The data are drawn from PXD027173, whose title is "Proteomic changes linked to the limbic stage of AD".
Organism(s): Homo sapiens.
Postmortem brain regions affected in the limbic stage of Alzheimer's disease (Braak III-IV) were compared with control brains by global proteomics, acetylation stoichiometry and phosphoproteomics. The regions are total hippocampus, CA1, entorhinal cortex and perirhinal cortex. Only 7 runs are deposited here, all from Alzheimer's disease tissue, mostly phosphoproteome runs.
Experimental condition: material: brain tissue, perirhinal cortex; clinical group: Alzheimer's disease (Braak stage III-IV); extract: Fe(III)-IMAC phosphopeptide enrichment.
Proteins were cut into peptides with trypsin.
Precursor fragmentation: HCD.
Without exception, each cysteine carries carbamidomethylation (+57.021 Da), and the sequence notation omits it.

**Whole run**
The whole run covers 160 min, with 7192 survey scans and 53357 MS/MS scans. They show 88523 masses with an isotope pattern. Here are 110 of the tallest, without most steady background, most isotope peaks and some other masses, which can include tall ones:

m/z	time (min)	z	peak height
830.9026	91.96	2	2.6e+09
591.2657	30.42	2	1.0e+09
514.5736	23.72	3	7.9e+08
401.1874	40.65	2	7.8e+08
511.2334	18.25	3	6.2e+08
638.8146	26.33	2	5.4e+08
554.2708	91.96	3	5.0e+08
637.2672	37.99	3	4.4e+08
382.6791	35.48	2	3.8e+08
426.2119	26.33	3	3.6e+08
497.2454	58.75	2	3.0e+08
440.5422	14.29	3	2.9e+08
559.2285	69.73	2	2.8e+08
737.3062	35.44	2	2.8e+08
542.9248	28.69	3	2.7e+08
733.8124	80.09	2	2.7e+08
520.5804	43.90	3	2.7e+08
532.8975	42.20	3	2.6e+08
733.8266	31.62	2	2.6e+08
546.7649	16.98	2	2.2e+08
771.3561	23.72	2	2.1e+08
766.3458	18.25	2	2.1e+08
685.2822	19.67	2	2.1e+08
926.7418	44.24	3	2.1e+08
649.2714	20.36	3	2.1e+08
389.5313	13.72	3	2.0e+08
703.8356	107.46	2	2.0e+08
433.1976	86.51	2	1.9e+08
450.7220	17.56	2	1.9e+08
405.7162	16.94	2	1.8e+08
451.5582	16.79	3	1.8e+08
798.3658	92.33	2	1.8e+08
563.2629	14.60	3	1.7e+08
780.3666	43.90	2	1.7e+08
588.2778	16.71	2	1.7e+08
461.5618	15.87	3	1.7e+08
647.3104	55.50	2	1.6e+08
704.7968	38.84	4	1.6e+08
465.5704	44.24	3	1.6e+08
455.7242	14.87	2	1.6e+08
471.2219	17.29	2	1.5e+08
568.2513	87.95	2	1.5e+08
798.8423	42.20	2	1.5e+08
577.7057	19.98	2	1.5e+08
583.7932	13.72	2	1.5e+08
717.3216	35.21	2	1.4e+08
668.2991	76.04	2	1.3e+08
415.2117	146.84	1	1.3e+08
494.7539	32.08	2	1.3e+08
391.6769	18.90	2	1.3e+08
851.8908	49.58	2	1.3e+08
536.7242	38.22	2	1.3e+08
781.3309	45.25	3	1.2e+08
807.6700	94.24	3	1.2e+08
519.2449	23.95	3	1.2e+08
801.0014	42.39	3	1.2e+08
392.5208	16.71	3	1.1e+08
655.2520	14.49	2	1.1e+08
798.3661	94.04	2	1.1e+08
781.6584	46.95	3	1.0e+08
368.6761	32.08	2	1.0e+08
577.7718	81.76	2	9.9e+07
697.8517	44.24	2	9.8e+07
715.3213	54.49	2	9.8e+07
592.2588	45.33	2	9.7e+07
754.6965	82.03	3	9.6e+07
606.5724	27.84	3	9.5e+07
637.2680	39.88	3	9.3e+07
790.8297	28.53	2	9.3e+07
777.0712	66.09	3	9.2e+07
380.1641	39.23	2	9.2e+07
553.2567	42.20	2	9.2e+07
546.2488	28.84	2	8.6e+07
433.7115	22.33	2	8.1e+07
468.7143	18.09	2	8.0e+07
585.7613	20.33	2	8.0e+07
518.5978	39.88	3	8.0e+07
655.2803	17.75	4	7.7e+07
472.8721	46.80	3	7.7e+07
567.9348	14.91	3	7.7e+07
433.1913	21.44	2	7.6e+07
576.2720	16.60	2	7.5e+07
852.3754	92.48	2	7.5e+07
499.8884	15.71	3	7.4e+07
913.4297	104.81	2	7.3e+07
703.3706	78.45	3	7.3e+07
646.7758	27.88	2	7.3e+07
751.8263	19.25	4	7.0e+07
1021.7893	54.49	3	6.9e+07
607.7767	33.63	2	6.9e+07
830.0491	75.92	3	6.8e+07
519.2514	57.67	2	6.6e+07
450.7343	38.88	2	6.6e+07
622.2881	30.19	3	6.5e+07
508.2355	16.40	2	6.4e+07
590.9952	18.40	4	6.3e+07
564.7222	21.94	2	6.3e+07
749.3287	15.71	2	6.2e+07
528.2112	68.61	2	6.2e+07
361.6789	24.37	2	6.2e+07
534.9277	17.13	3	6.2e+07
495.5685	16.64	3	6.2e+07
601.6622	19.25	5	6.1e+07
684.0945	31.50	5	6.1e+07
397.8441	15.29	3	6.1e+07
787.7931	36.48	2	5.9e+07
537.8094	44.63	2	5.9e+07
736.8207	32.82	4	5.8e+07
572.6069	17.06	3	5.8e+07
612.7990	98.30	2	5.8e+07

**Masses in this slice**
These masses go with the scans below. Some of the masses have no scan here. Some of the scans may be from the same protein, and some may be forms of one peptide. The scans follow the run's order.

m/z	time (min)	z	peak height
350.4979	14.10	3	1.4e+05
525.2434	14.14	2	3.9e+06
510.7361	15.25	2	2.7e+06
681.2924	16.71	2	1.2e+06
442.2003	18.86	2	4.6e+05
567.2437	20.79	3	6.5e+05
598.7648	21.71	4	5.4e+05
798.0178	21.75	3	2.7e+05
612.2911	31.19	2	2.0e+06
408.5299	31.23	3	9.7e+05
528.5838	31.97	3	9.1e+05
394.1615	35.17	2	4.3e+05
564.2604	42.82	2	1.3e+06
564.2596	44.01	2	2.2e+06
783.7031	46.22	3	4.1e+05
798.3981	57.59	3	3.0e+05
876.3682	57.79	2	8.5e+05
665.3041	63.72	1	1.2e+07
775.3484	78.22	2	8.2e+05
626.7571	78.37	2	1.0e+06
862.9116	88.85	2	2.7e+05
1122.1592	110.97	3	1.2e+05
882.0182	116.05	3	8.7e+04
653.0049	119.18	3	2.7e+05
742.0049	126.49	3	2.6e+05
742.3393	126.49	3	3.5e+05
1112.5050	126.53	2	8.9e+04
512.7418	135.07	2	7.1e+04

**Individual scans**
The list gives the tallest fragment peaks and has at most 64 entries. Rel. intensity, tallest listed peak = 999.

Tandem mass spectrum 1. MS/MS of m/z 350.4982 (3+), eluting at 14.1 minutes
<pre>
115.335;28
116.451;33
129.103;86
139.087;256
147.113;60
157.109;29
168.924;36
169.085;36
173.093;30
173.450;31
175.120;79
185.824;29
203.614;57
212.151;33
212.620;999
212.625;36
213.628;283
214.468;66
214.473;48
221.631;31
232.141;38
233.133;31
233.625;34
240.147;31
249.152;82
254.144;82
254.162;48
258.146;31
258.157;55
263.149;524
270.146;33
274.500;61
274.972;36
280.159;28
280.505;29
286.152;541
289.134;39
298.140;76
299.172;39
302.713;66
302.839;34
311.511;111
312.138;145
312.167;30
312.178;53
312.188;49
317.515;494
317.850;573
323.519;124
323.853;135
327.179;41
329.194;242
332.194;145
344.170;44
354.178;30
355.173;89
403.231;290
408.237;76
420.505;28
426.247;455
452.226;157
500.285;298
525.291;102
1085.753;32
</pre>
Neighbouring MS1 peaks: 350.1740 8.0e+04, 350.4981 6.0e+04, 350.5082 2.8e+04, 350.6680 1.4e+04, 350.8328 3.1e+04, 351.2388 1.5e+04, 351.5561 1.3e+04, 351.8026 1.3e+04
Peak annotations: y1-H2O+ at 129.103; y1+ at 147.113; y2-NH3+ at 258.146; a2+ at 258.157; b2+ at 286.152; y6++ at 299.172; y3+ at 332.194; internal PAGQ at 354.178; b3-H3PO4+ at 355.173; y4+ at 403.231; b4-H3PO4+ at 452.226; y5+ at 500.285
Top candidate: RES[Phospho]PPAGQK - high
Source protein: Rap1 GTPase-activating protein 1 (RAP1GAP, P47736)

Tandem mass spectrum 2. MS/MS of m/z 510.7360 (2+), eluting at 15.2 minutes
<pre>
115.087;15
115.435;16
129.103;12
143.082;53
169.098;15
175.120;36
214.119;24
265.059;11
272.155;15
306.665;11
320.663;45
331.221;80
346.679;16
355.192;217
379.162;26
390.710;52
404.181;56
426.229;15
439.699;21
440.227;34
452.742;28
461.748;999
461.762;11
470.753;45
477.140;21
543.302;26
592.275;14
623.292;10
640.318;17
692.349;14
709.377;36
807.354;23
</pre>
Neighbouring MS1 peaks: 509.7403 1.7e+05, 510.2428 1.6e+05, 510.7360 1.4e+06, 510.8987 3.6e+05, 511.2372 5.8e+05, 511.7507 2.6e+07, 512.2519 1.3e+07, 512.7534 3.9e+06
Peak annotations: a2+ at 115.087; b2+ at 143.082; internal AP at 169.098; y1+ at 175.120; b3+ at 214.119; internal PS[Phospho] at 265.059; y4++ at 272.155; y5-H3PO4++ at 306.665; y2+ at 331.221; y6-H3PO4++ at 355.192; y7-H3PO4++ at 390.710; y6++ at 404.181; y8-H3PO4++ at 426.229; y7++ at 439.699; precursor-H3PO4++ at 461.748; internal PS[Phospho]PD at 477.140; y4+ at 543.302; b7-H3PO4+ at 592.275; y6-H3PO4+ at 709.377; y6+ at 807.354
Top candidate: AAAPS[Phospho]PDRR - high
Source protein: Potassium/sodium hyperpolarization-activated cyclic nucleotide-gated channel 2 (HCN2, Q9UL51)

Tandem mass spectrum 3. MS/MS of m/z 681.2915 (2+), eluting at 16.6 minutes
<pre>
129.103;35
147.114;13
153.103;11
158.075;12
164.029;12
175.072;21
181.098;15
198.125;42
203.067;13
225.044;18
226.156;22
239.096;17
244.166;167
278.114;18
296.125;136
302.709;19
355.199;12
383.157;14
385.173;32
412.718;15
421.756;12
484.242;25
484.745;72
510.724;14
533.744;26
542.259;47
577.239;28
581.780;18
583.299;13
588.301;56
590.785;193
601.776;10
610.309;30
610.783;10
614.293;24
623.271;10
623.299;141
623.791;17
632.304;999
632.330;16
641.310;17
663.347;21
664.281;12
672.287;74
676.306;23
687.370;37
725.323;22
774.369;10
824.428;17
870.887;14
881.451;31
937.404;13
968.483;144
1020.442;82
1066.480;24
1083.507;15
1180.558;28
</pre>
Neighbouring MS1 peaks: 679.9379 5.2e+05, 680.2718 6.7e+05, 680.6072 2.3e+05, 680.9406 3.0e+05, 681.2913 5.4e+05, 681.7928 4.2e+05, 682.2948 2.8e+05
Peak annotations: y1-H2O+ at 129.103; y1+ at 147.114; internal DS-CO at 175.072; b2-H3PO4+ at 181.098; internal DS at 203.067; y2-H2O+ at 226.156; y2+ at 244.166; b3-H3PO4+ at 296.125; y3-H2O+ at 355.199; b4-H3PO4+ at 383.157; y7++ at 412.718; y4-NH3+ at 484.242; y9++ at 484.745; b10-H3PO4++ at 510.724; y10-NH3++ at 533.744; y10++ at 542.259; b6-H3PO4+ at 577.239; y11-H2O++ at 581.780; y5+ at 588.301; y11++ at 590.785; precursor-H3PO4++ at 632.304; precursor-H2O++ at 672.287; b7-H3PO4+ at 676.306; y6+ at 687.370; y7+ at 824.428; y8+ at 881.451; y9+ at 968.483; b10-H3PO4+ at 1020.442; y10-NH3+ at 1066.480; y10+ at 1083.507; y11+ at 1180.558
Top candidate: T[Phospho]PDSGHVSQEPK - high
Source protein: Rap1 GTPase-activating protein 1 (RAP1GAP, P47736)

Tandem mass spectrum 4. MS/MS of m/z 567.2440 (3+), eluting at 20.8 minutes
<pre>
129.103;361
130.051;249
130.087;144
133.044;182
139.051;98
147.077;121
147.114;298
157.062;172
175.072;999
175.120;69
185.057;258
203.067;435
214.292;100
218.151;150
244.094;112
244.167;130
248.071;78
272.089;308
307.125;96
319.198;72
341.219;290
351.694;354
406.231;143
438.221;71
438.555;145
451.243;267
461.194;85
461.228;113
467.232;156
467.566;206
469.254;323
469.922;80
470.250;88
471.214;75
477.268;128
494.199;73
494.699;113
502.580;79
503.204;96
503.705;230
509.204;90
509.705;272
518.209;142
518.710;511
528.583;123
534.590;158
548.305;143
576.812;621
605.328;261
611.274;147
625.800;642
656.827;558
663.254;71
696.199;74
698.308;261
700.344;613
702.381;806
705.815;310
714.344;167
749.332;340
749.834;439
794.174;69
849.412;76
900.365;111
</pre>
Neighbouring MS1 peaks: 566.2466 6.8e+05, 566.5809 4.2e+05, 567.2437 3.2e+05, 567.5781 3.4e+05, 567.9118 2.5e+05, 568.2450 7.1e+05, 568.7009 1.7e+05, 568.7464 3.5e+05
Peak annotations: y1-H2O+ at 129.103; y1-NH3+ at 130.087; Imm-C(cam) at 133.044; y1+ at 147.114; a2+ at 175.072; b2-H2O+ at 185.057; b2+ at 203.067; y2+ at 218.151; internal SC at 248.071; b3-H2O+ at 272.089; y3+ at 319.198; y8++ at 351.694; y4+ at 406.231; internal SCGR at 461.194; y11-H3PO4++ at 470.250; internal CGRP at 471.214; y5+ at 477.268; precursor-H3PO4+++ at 534.590; y6+ at 548.305; y13-H3PO4++ at 576.812; y7+ at 605.328; y13++ at 625.800; y14-H3PO4++ at 656.827; b6+ at 663.254; y15-H3PO4++ at 700.344; y8+ at 702.381; y14++ at 705.815; y15++ at 749.332; y15++ isotope at 749.834; b9-H3PO4+ at 900.365
Top candidate: DSSCGRPGT[Phospho]PGAASTAK - high
Source protein: Potassium/sodium hyperpolarization-activated cyclic nucleotide-gated channel 2 (HCN2, Q9UL51)

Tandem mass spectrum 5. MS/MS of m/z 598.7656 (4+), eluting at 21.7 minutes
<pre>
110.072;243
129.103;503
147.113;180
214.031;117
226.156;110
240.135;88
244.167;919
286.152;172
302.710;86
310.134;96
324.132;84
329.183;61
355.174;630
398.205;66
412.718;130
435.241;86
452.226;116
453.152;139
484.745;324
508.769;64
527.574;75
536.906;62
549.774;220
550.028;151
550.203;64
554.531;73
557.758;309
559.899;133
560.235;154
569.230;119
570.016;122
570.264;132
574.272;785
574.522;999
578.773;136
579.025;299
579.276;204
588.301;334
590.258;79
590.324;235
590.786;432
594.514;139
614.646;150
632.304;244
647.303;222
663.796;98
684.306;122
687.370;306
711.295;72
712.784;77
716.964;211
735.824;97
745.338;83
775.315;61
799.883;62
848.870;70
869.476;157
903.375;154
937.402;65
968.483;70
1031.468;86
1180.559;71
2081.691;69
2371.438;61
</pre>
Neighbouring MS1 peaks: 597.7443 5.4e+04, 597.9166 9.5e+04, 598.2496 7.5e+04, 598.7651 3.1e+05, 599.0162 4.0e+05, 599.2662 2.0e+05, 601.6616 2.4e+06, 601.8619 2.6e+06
Compared with scan 3, this peptide measures about 1030.46 Da heavier. Shared peaks include scan 3's y2+, y5+, y6+, y7++, y9+, y9++, y11+ and y11++.
Peak annotations: Imm-H at 110.072; y1-H2O+ at 129.103; y1+ at 147.113; y2-H2O+ at 226.156; y2+ at 244.167; b2+ at 286.152; b5++ at 324.132; b3-H3PO4+ at 355.174; y7++ at 412.718; b4-H3PO4+ at 452.226; b3+ at 453.152; y9++ at 484.745; b4+ at 550.203; b10-H3PO4++ at 557.758; b15+++ at 569.230; precursor-H3PO4++++ at 574.272; precursor-H3PO4++++ isotope at 574.522; y5+ at 588.301; y11++ at 590.786; precursor-NH3++++ at 594.514; y12-H3PO4++ at 632.304; y18+++ at 647.303; b12-H3PO4++ at 663.796; y6+ at 687.370; b12++ at 712.784; b19+++ at 716.964; b14-H3PO4++ at 735.824; y13++ at 745.338; b7+ at 775.315; b8+ at 903.375; y9+ at 968.483; b9+ at 1031.468; y11+ at 1180.559
Top candidate: RES[Phospho]PPAGQKT[Phospho]PDSGHVSQEPK - high
Source protein: Rap1 GTPase-activating protein 1 (RAP1GAP, P47736)

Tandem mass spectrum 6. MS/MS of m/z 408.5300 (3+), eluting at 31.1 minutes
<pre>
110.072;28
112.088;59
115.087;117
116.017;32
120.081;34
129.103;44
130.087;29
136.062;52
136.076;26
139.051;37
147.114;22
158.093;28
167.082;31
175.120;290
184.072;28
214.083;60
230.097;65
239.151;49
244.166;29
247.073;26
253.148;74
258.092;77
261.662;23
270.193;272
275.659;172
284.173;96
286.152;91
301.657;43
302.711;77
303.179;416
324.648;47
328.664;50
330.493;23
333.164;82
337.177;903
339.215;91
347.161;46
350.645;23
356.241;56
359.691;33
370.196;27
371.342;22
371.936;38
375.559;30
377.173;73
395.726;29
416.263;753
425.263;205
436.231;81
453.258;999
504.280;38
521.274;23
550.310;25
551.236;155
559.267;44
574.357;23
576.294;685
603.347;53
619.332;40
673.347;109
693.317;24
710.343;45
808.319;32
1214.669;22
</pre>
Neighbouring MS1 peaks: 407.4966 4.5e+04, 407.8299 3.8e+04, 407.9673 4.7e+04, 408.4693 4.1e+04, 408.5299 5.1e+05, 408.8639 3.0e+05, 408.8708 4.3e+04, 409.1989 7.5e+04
Peak annotations: Imm-R-NH3 at 112.088; y1-NH3+ at 158.093; y1+ at 175.120; internal PC-CO at 230.097; internal PC at 258.092; b2+ at 270.193; b5-H3PO4++ at 275.659; y2-NH3+ at 286.152; y2+ at 303.179; b5++ at 324.648; y5-NH3++ at 328.664; y5++ at 337.177; b3-H3PO4+ at 339.215; y3+ at 416.263; b4-H3PO4+ at 453.258; b5-H3PO4+ at 550.310; b4+ at 551.236; y4-NH3+ at 559.267; y4+ at 576.294; y5+ at 673.347; b6-H3PO4+ at 710.343; b6+ at 808.319
Top candidate: RLS[Phospho]NPCIQR - high
Source protein: Isoform 2 of Pleckstrin homology domain-containing family A member 1 (PLEKHA1, Q9HB21-2)

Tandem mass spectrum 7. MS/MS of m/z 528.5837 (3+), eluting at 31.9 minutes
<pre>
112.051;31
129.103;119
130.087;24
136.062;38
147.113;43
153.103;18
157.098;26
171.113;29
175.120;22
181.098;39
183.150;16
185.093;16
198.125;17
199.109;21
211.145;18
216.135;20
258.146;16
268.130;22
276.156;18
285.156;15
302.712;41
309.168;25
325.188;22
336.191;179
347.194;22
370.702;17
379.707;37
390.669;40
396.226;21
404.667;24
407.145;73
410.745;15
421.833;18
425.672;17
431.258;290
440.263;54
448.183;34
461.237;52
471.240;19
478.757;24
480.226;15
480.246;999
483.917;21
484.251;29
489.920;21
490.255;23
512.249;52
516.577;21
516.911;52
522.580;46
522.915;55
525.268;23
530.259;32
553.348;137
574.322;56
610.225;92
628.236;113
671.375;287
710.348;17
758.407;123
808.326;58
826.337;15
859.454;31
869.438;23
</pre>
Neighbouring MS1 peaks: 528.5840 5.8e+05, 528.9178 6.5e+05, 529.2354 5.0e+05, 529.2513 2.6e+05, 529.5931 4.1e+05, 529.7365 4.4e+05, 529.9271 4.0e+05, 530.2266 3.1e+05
Peak annotations: y1-H2O+ at 129.103; y1-NH3+ at 130.087; y1+ at 147.113; b2-H2O+ at 198.125; b2-NH3+ at 199.109; b2+ at 216.135; y2-H2O+ at 258.146; y2+ at 276.156; b3-H3PO4+ at 285.156; internal PLN at 325.188; y6++ at 336.191; y3+ at 347.194; y7-H2O++ at 370.702; y7++ at 379.707; internal PLNA at 396.226; b8-H2O++ at 404.667; b9-H2O++ at 448.183; y4+ at 461.237; y9++ at 478.757; precursor-H2O+++ at 522.580; precursor-H2O+++ isotope at 522.915; internal PLNAE at 525.268; b6-H3PO4+ at 530.259; y5+ at 574.322; b6-H2O+ at 610.225; b6+ at 628.236; y6+ at 671.375; y7+ at 758.407; b8-H2O+ at 808.326; b8+ at 826.337; y8+ at 859.454
Top candidate: KSS[Phospho]TGSPTSPLNAEK - low; or KSSTGS[Phospho]PTSPLNAEK - very low; or KSST[Phospho]GSPTSPLNAEK - very low
The fragments leave the site open.
Source protein: Myosin light chain kinase, smooth muscle (MYLK, Q15746)

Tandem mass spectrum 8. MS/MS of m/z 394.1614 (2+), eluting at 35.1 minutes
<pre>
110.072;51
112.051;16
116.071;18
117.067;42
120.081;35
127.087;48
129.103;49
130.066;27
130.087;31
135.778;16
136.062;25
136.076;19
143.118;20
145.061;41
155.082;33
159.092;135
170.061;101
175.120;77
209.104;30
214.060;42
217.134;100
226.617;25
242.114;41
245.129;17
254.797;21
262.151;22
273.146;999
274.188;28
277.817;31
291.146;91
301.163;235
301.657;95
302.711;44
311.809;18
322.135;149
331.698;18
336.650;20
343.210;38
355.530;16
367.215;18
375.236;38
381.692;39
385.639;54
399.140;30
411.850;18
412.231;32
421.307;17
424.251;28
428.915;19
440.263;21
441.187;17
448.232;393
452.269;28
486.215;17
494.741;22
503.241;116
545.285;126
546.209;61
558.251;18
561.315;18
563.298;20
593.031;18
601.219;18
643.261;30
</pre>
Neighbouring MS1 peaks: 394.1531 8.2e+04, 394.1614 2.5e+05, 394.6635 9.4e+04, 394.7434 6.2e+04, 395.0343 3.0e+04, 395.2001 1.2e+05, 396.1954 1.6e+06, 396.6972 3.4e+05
Peak annotations: a2+ at 117.067; Imm-F at 120.081; internal GP-CO at 127.087; b2+ at 145.061; internal GP at 155.082; y1+ at 175.120; internal PF-CO at 217.134; b3+ at 242.114; internal PF at 245.129; y5-H3PO4++ at 273.146; y3-H3PO4+ at 301.163; y6-H3PO4++ at 301.657; y5++ at 322.135; y3+ at 399.140; y4-H3PO4+ at 448.232; y5-H3PO4+ at 545.285; y4+ at 546.209; y5+ at 643.261
Top candidate: SGPFGS[Phospho]R - high
Source protein: Rap1 GTPase-activating protein 1 (RAP1GAP, P47736) (or a close relative)

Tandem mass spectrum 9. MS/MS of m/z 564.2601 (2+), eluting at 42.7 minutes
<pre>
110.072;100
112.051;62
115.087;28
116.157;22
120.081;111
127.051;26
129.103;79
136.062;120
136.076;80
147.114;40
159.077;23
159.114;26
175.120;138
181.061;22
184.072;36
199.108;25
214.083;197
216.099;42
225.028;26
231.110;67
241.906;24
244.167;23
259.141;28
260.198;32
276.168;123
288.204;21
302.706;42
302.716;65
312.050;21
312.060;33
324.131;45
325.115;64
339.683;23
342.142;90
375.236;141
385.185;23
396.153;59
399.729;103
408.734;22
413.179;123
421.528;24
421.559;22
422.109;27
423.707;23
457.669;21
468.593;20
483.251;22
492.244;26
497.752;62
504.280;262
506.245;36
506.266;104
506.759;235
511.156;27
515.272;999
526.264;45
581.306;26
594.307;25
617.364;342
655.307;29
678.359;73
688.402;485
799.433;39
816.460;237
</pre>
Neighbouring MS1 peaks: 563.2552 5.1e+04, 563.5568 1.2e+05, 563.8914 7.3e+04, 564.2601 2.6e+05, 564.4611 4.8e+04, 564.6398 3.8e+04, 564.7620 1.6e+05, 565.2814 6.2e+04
Peak annotations: b2-H3PO4+ at 127.051; y1+ at 175.120; b3-H3PO4+ at 214.083; internal SQ at 216.099; b2+ at 225.028; y2-NH3+ at 259.141; y2+ at 276.168; b3+ at 312.060; b4-H3PO4+ at 342.142; y3+ at 375.236; y7-H2O++ at 399.729; y7++ at 408.734; b5-H3PO4+ at 413.179; b4-H2O+ at 422.109; y4+ at 504.280; b5+ at 511.156; precursor-H3PO4++ at 515.272; b6-H3PO4+ at 526.264; y5+ at 617.364; b7-H3PO4+ at 655.307; y6+ at 688.402; y7-NH3+ at 799.433; y7+ at 816.460
Top candidate: S[Phospho]GSQALEVTR - fairly high; or SGS[Phospho]QALEVTR - very low
The fragments leave the site open.
Source protein: Disheveled-associated activator of morphogenesis 2 (DAAM2, Q86T65)

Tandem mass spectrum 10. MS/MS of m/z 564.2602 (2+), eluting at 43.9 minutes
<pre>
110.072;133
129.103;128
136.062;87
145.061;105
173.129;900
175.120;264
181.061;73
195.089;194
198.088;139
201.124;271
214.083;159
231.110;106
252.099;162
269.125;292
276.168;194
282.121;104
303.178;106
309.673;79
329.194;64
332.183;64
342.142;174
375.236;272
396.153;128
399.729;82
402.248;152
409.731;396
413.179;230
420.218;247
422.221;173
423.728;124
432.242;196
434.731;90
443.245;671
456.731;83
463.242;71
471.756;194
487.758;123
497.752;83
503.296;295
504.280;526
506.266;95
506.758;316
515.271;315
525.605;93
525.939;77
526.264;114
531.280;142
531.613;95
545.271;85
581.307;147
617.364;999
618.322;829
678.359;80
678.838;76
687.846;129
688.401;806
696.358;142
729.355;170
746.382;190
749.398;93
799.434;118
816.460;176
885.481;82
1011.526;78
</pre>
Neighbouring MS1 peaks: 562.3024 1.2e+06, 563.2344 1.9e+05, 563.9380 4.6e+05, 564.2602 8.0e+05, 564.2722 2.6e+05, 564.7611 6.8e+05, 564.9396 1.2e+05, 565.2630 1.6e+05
The same precursor as scan 9. A modification may sit on another residue here, which would move the fragments between the two sites. Recurring here: scan 9's y1+, y2+, y3+, y4+, y5+, y6+ and y7+.
Peak annotations: b2+ at 145.061; internal VT-CO at 173.129; y1+ at 175.120; internal VT at 201.124; b3-H3PO4+ at 214.083; y2+ at 276.168; b4-H3PO4+ at 342.142; y3+ at 375.236; y7-H2O++ at 399.729; b5-H3PO4+ at 413.179; y8-H3PO4++ at 443.245; y9-H3PO4++ at 471.756; y4+ at 504.280; precursor-H3PO4++ at 515.271; b6-H3PO4+ at 526.264; y5+ at 617.364; y6+ at 688.401; y7-NH3+ at 799.434; y7+ at 816.460; y8-H3PO4+ at 885.481
Top candidate: SGS[Phospho]QALEVTR - high
Source protein: Disheveled-associated activator of morphogenesis 2 (DAAM2, Q86T65)

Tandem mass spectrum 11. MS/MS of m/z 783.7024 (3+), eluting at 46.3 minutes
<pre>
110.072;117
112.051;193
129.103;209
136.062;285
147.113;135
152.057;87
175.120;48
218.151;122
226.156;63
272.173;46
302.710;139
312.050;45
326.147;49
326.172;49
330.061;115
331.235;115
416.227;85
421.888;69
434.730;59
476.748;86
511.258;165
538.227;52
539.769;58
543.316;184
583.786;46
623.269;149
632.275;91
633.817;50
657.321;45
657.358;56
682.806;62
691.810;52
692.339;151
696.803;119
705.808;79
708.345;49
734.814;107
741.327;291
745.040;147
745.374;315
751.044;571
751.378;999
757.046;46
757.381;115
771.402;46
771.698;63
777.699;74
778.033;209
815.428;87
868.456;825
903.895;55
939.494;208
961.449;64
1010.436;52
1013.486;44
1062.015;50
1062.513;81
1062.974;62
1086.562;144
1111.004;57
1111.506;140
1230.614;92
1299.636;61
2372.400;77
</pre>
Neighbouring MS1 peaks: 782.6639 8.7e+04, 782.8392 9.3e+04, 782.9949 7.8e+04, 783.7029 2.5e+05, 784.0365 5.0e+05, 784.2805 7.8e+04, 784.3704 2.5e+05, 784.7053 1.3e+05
Peak annotations: Imm-H at 110.072; y1-H2O+ at 129.103; y1+ at 147.113; y2+ at 218.151; b2+ at 226.156; internal TSH at 326.147; internal PDL at 326.172; y3+ at 331.235; y8++ at 434.730; b9++ at 476.748; b10-H3PO4++ at 511.258; internal PNNPD at 538.227; b11-H3PO4++ at 539.769; y5+ at 543.316; b12-H2O++ at 623.269; b12++ at 632.275; y6+ at 657.358; b14-H3PO4++ at 692.339; b13-H2O++ at 696.803; b13++ at 705.808; b14++ at 741.327; precursor-H3PO4+++ at 751.044; precursor-H3PO4+++ isotope at 751.378; y7+ at 771.402; precursor-H2O+++ at 777.699; precursor-NH3+++ at 778.033; b8+ at 815.428; y8+ at 868.456; b17++ at 903.895; y9+ at 939.494; y20-H3PO4++ at 1013.486; y21-H3PO4++ at 1062.015; y21-H3PO4++ isotope at 1062.513; y10+ at 1086.562; y21++ at 1111.004; y21++ isotope at 1111.506; y12+ at 1230.614; y13-H3PO4+ at 1299.636
Top candidate: KPNTVSTSHS[Phospho]GSFAPNNPDLAK - high
Source protein: Rap1 GTPase-activating protein 1 (RAP1GAP, P47736)

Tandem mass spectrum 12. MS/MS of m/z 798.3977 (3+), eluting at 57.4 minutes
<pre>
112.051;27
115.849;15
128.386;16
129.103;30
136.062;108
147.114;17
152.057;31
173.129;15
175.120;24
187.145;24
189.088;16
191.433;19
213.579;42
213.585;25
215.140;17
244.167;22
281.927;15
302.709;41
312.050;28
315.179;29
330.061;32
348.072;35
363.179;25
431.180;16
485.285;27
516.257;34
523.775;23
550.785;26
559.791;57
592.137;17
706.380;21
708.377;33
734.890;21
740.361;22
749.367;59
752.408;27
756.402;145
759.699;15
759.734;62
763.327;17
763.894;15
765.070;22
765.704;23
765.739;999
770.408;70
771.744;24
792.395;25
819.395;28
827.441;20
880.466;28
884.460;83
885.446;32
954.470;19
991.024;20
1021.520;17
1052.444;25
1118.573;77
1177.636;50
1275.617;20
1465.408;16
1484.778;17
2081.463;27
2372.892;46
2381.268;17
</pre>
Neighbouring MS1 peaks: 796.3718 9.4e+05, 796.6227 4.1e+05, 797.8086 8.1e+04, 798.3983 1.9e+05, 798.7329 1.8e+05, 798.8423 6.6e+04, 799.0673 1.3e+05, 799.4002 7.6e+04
Peak annotations: y1+ at 175.120; internal ST at 189.088; b3+ at 315.179; internal PHGA at 363.179; y12-H2O++ at 550.785; y12++ at 559.791; b14-H3PO4++ at 706.380; y15++ at 708.377; b15-H3PO4++ at 734.890; b8-H3PO4+ at 752.408; y8+ at 756.402; y16-NH3++ at 763.894; precursor-H3PO4+++ at 765.739; b16-H3PO4++ at 770.408; precursor-H2O+++ at 792.395; b16++ at 819.395; y9+ at 827.441; b9-H3PO4+ at 880.466; y10+ at 884.460; y21-H3PO4++ at 991.024; y11+ at 1021.520; y12+ at 1118.573; b12-H3PO4+ at 1177.636; b12+ at 1275.617
Top candidate: ASRPLSAS[Phospho]QPSLPHGAPGPAASTR - low; or ASRPLS[Phospho]ASQPSLPHGAPGPAASTR - low
The fragments leave the site open.
Source protein: Potassium/sodium hyperpolarization-activated cyclic nucleotide-gated channel 2 (HCN2, Q9UL51)

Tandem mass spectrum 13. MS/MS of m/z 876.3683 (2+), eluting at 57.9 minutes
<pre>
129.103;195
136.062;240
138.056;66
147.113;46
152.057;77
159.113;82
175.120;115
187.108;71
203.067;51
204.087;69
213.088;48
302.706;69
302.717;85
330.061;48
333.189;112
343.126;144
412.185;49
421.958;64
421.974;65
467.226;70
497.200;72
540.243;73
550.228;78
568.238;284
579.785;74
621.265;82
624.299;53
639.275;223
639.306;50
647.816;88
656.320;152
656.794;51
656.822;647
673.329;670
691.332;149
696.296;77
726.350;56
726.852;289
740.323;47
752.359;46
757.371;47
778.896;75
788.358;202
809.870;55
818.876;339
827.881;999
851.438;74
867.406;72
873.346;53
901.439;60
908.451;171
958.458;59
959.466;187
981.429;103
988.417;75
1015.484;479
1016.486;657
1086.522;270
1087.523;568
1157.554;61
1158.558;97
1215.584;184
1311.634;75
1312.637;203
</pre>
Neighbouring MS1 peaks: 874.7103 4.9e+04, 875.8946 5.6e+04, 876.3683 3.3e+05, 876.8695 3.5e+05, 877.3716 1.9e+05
Peak annotations: y1+ at 175.120; b2+ at 203.067; y3+ at 333.189; b4-H3PO4+ at 343.126; b6-H3PO4+ at 497.200; b7-H3PO4+ at 568.238; b8-H3PO4+ at 639.275; y14++ at 656.320; y6+ at 673.329; b9-H3PO4+ at 696.296; y16-H3PO4++ at 726.350; y7+ at 788.358; y8+ at 901.439; y9+ at 958.458; b12-H3PO4+ at 981.429; y10+ at 1015.484; y11+ at 1086.522; y12+ at 1157.554; y14+ at 1311.634
Top candidate: DSAS[Phospho]PGAAGGLDPQDSAR - high
Source protein: Potassium/sodium hyperpolarization-activated cyclic nucleotide-gated channel 2 (HCN2, Q9UL51)

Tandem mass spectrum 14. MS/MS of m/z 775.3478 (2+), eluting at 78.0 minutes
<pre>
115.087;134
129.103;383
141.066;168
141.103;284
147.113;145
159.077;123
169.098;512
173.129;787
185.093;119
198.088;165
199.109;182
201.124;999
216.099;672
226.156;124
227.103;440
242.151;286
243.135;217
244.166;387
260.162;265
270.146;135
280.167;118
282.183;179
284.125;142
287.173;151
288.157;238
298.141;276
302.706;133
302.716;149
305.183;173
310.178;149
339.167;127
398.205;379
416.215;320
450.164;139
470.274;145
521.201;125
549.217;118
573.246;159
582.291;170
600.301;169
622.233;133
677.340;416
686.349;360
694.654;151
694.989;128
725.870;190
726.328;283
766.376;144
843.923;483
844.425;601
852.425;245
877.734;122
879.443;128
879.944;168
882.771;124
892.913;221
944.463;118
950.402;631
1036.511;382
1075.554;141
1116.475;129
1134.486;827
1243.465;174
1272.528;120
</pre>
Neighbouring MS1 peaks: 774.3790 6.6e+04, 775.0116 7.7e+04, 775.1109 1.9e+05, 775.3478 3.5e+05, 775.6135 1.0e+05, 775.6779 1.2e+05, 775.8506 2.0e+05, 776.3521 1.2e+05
Peak annotations: a2+ at 173.129; b2+ at 201.124; y2-H2O+ at 242.151; y2-NH3+ at 243.135; y2+ at 260.162; b3-H2O+ at 270.146; b3+ at 288.157; b4-H2O+ at 398.205; b4+ at 416.215; b6-H2O+ at 582.291; b6+ at 600.301; y8+ at 686.349; b8-H3PO4+ at 766.376; y10-H3PO4+ at 852.425; y10+ at 950.402; y12-H3PO4+ at 1036.511; y12-H2O+ at 1116.475; y12+ at 1134.486; b14-H2O+ at 1272.528
Top candidate: SLSQPSPS[Phospho]PAGGGSQL - fairly high
Source protein: Syntaphilin (SNPH, O15079)

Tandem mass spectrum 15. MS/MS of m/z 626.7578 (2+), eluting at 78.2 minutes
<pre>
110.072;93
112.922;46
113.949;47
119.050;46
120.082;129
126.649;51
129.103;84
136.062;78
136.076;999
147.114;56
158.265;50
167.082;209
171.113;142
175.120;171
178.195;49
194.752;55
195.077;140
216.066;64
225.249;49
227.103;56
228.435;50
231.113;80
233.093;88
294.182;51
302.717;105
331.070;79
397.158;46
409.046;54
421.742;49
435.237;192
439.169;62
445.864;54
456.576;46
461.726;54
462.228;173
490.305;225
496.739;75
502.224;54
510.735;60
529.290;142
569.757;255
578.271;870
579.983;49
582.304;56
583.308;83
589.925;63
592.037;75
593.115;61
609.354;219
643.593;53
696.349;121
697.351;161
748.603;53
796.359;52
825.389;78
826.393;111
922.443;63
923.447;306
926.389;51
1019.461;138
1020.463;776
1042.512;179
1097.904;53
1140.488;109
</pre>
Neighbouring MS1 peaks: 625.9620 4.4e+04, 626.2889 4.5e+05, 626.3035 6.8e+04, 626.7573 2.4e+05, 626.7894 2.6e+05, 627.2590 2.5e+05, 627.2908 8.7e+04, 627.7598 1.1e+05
Peak annotations: Imm-F at 120.082; Imm-Y at 136.076; y1+ at 175.120; b2-H3PO4+ at 233.093; b2+ at 331.070; y3+ at 435.237; y7++ at 461.726; y4+ at 582.304; y5+ at 696.349; y6+ at 825.389; y7+ at 922.443
Top candidate: YS[Phospho]PENFPYR - high
Source protein: Tubulin-specific chaperone cofactor E-like protein (TBCEL, Q5QJ74)

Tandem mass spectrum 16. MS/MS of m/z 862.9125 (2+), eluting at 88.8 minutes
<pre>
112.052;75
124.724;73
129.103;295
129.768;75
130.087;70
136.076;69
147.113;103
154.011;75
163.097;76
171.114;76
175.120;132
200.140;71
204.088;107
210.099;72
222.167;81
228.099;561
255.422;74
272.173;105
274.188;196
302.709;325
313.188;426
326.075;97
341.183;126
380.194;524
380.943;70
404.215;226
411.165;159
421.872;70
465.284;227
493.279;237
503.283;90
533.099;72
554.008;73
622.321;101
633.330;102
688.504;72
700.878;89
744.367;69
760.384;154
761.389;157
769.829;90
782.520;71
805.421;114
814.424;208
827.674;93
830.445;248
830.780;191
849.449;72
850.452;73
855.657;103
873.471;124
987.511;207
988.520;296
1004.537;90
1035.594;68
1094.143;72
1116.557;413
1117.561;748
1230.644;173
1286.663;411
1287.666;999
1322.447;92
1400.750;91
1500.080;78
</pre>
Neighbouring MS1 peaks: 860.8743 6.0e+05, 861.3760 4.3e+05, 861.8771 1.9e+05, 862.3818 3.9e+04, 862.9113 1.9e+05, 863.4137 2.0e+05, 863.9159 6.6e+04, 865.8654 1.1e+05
Peak annotations: y1-H2O+ at 129.103; y1-NH3+ at 130.087; y1+ at 147.113; b3-H3PO4+ at 228.099; b3+ at 326.075; b4-H3PO4+ at 341.183; y3+ at 404.215; y4+ at 503.283; y6+ at 760.384; y7+ at 873.471; y8+ at 987.511; y9+ at 1116.557; y11+ at 1286.663
Top candidate: S[Phospho]SAIGIENIQEVQEK - medium; or SS[Phospho]AIGIENIQEVQEK - very low
The fragments leave the site open.
Source protein: Rap1 GTPase-activating protein 1 (RAP1GAP, P47736)

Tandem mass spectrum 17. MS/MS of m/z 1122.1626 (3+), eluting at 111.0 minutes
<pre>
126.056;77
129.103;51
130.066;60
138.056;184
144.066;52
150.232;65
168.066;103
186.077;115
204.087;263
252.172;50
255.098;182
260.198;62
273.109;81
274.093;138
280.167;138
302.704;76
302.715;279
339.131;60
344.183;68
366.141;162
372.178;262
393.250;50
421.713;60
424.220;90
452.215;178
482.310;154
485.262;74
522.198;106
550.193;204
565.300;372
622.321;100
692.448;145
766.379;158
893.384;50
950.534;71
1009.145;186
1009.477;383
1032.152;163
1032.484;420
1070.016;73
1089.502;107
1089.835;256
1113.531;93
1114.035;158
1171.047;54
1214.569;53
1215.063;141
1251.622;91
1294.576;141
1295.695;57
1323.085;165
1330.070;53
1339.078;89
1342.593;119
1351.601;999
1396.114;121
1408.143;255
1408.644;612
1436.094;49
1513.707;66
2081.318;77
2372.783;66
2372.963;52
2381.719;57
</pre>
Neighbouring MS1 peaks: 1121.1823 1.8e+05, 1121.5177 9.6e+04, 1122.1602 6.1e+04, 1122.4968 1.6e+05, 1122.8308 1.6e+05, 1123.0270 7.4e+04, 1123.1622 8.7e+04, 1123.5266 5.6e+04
Peak annotations: b4-H3PO4+ at 339.131; b5-H3PO4+ at 452.215; y4+ at 482.310; a5+ at 522.198; b5+ at 550.193; b6-H3PO4+ at 565.300; b7-H3PO4+ at 622.321; y6+ at 692.448; y8+ at 950.534; y28+++ at 1009.145; y28+++ isotope at 1009.477; y19++ at 1070.016; precursor-H3PO4+++ at 1089.502; precursor-H3PO4+++ isotope at 1089.835; y20++ at 1113.531; y20++ isotope at 1114.035; y21++ at 1171.047; y22++ at 1214.569; y22++ isotope at 1215.063; y11+ at 1251.622; y23++ at 1294.576; y24++ at 1323.085; y25-H2O++ at 1342.593; y25++ at 1351.601; y26++ at 1408.143; y26++ isotope at 1408.644
Top candidate: DGS[Phospho]PLLGGCSDSSGSLREEEGEDEEPLPPLR - fairly high
Source protein: Junctophilin-4 (JPH4, Q96JJ6)

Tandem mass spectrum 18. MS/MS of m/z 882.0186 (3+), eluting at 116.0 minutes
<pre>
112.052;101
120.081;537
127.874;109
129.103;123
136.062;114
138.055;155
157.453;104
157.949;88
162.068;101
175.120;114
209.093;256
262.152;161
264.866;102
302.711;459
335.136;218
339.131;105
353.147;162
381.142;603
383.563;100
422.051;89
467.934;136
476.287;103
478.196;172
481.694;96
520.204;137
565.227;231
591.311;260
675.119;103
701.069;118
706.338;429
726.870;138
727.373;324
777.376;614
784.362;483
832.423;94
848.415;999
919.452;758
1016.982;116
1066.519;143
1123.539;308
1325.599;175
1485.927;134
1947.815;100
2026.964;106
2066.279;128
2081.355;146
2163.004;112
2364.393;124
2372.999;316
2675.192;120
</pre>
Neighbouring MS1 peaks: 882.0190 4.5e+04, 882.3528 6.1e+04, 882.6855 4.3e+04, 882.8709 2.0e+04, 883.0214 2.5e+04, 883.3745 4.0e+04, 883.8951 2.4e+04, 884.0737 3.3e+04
Peak annotations: Imm-F at 120.081; y1+ at 175.120; b2+ at 209.093; y2+ at 262.152; a4+ at 353.147; b4+ at 381.142; y4+ at 476.287; b5+ at 478.196; b6+ at 565.227; y5+ at 591.311; y6+ at 706.338; y7+ at 777.376; y8+ at 848.415; y9+ at 919.452; y10+ at 1066.519; y11+ at 1123.539; y13+ at 1325.599
Top candidate: [Gln->pyro-Glu]-QPGDPSSGS[Phospho]AEDGADSGFAAADDTLSR - low; or [Gln->pyro-Glu]-QPGDPSS[Phospho]GSAEDGADSGFAAADDTLSR - very low
The fragments leave the site open.
Source protein: Syntaphilin (SNPH, O15079)

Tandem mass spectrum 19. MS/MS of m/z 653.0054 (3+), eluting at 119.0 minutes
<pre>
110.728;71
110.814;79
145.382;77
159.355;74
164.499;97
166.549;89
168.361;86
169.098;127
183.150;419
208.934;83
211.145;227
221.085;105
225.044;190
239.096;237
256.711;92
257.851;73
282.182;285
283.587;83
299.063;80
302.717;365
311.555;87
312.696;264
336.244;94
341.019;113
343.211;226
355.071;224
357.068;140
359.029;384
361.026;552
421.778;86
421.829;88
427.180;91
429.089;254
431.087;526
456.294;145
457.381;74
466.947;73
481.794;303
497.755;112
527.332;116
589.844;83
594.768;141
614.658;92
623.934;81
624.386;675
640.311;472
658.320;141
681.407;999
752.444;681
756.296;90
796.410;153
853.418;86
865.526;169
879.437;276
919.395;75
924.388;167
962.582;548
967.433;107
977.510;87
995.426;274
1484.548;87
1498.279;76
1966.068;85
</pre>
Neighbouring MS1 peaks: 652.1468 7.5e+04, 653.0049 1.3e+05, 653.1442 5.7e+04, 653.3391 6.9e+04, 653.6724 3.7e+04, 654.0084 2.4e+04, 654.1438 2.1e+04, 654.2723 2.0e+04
Peak annotations: internal LPA at 282.182; y6++ at 312.696; y3+ at 343.211; y4+ at 456.294; y10++ at 481.794; y5+ at 527.332; y6+ at 624.386; b7-H3PO4+ at 658.320; y7+ at 681.407; y8+ at 752.444; b7+ at 756.296; y9+ at 865.526; b9+ at 924.388; y10+ at 962.582; a10+ at 967.433; b10+ at 995.426
Top candidate: TS[Phospho]PYGGLPAAPLAGPALPAR - medium; or T[Phospho]SPYGGLPAAPLAGPALPAR - very low
The fragments leave the site open.
Source protein: Potassium/sodium hyperpolarization-activated cyclic nucleotide-gated channel 2 (HCN2, Q9UL51)

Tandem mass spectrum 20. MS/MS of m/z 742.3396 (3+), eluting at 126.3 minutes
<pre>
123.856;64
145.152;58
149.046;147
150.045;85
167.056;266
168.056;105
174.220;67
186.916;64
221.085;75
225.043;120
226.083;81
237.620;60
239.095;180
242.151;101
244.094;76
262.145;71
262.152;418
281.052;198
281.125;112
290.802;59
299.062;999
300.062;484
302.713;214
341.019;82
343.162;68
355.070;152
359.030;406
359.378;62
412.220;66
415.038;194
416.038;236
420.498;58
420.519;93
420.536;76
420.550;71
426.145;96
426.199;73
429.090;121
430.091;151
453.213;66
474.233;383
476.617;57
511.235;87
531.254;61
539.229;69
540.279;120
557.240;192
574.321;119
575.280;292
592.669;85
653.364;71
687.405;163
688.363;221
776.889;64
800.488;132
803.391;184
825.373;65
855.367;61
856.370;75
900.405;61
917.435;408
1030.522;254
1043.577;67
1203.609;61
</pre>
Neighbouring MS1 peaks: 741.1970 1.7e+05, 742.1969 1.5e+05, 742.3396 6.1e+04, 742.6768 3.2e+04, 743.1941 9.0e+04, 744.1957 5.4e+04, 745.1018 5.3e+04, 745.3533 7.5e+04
Peak annotations: b2-H2O+ at 226.083; y4++ at 237.620; b2+ at 244.094; y2+ at 262.152; internal LND at 343.162; internal LPSN at 412.220; y4+ at 474.233; internal PSNLQ at 540.279; b5-H3PO4+ at 557.240; y5+ at 575.280; internal PSNLQL at 653.364; y6+ at 688.363; y14-NH3++ at 776.889; y7+ at 803.391; b8-H3PO4+ at 855.367; b8-H3PO4+ isotope at 856.370; y8-NH3+ at 900.405; y8+ at 917.435; y9+ at 1030.522
Top candidate: ENMS[Phospho]LPSNLQLNDLTPDSR picked at isotope +1 - medium; or ENMSLPS[Phospho]NLQLNDLTPDSR picked at isotope +1 - very low
The fragments leave the site open.
Source protein: Transmembrane protein 25 (TMEM25, Q86YD3)

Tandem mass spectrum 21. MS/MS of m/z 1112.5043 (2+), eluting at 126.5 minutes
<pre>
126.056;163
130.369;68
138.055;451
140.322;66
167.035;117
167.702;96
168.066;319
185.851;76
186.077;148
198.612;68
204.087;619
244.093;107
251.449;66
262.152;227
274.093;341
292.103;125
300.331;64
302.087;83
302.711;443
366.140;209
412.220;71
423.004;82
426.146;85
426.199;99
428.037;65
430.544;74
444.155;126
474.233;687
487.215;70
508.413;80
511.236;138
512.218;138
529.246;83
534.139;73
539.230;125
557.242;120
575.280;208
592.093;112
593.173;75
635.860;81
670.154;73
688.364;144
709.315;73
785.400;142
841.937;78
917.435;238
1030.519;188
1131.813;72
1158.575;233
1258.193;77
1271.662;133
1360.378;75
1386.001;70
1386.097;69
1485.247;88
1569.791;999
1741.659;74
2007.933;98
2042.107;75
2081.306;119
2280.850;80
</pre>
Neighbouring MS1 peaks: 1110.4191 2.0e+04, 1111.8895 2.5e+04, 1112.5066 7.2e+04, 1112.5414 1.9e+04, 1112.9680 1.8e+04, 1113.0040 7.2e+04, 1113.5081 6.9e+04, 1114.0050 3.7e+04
Peak annotations: b2+ at 244.093; y2+ at 262.152; internal LPSN at 412.220; b4-H3PO4+ at 444.155; y4+ at 474.233; b5-H3PO4+ at 557.242; y5+ at 575.280; y6+ at 688.364; y14++ at 785.400; y15++ at 841.937; y8+ at 917.435; y9+ at 1030.519; y10+ at 1158.575; y11+ at 1271.662; y14+ at 1569.791
Top candidate: ENMS[Phospho]LPSNLQLNDLTPDSR - high
Source protein: Transmembrane protein 25 (TMEM25, Q86YD3)

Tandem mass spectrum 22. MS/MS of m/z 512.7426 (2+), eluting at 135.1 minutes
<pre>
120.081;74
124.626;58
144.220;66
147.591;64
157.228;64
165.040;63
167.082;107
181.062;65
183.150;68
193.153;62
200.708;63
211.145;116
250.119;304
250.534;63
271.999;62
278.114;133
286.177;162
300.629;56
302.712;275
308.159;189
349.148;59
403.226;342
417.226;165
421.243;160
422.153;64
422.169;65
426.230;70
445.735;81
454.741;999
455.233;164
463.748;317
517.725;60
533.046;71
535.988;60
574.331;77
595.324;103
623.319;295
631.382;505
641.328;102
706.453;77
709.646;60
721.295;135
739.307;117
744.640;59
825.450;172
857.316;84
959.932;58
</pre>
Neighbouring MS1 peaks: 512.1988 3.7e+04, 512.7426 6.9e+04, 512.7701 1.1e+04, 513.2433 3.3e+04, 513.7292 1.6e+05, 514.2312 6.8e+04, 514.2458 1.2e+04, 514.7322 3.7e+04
Peak annotations: -
Top candidate: unidentified

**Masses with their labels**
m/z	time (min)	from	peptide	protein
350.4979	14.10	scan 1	RES[Phospho]PPAGQK	RAP1GAP
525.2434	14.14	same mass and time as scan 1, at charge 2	RES[Phospho]PPAGQK	RAP1GAP
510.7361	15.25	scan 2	AAAPS[Phospho]PDRR	HCN2
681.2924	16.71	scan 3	T[Phospho]PDSGHVSQEPK	RAP1GAP
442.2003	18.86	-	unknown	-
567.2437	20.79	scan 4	DSSCGRPGT[Phospho]PGAASTAK	HCN2
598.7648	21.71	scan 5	RES[Phospho]PPAGQKT[Phospho]PDSGHVSQEPK	RAP1GAP
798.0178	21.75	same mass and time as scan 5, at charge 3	RES[Phospho]PPAGQKT[Phospho]PDSGHVSQEPK	RAP1GAP
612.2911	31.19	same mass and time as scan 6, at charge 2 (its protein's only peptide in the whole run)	RLS[Phospho]NPCIQR	PLEKHA1 (rests on one peptide)
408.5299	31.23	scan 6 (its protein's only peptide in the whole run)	RLS[Phospho]NPCIQR	PLEKHA1 (rests on one peptide)
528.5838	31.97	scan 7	KSS[Phospho]TGSPTSPLNAEK (site uncertain)	MYLK
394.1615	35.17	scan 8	SGPFGS[Phospho]R	RAP1GAP (or a close relative)
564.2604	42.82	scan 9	S[Phospho]GSQALEVTR (site uncertain)	DAAM2
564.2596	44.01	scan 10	SGS[Phospho]QALEVTR	DAAM2
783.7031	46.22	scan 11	KPNTVSTSHS[Phospho]GSFAPNNPDLAK	RAP1GAP
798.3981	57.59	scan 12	ASRPLSAS[Phospho]QPSLPHGAPGPAASTR (site uncertain)	HCN2
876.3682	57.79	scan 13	DSAS[Phospho]PGAAGGLDPQDSAR	HCN2
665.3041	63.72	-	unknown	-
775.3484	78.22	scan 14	SLSQPSPS[Phospho]PAGGGSQL	SNPH
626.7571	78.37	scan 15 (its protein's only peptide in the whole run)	YS[Phospho]PENFPYR	TBCEL (rests on one peptide)
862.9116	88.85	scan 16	S[Phospho]SAIGIENIQEVQEK (site uncertain)	RAP1GAP
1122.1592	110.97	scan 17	DGS[Phospho]PLLGGCSDSSGSLREEEGEDEEPLPPLR	JPH4
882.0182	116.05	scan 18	[Gln->pyro-Glu]-QPGDPSSGS[Phospho]AEDGADSGFAAADDTLSR (site uncertain)	SNPH
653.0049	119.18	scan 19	TS[Phospho]PYGGLPAAPLAGPALPAR (site uncertain)	HCN2
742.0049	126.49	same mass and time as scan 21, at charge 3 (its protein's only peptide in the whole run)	ENMS[Phospho]LPSNLQLNDLTPDSR	TMEM25 (rests on one peptide)
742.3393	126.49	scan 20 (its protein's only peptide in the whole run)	ENMS[Phospho]LPSNLQLNDLTPDSR picked at isotope +1 (site uncertain)	TMEM25 (rests on one peptide)
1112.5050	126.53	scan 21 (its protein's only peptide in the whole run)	ENMS[Phospho]LPSNLQLNDLTPDSR	TMEM25 (rests on one peptide)
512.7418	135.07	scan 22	unknown	-

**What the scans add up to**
- Scans 1, 3, 5, 8, 11 and 16: 6 peptides of Rap1 GTPase-activating protein 1 (RAP1GAP, P47736). These scans cover residues 451-472, 490-496 and 498-533 of its 663 residues. 1 of the peptides could also come from a close relative.
- Scans 2, 4, 12, 13 and 19: 5 peptides of Potassium/sodium hyperpolarization-activated cyclic nucleotide-gated channel 2 (HCN2, Q9UL51). These scans cover residues 79-95, 792-811, 816-839 and 856-882 of its 889 residues.
- Scans 14 and 18: 2 peptides of Syntaphilin (SNPH, O15079). These scans cover residues 228-254 and 479-494 of its 494 residues.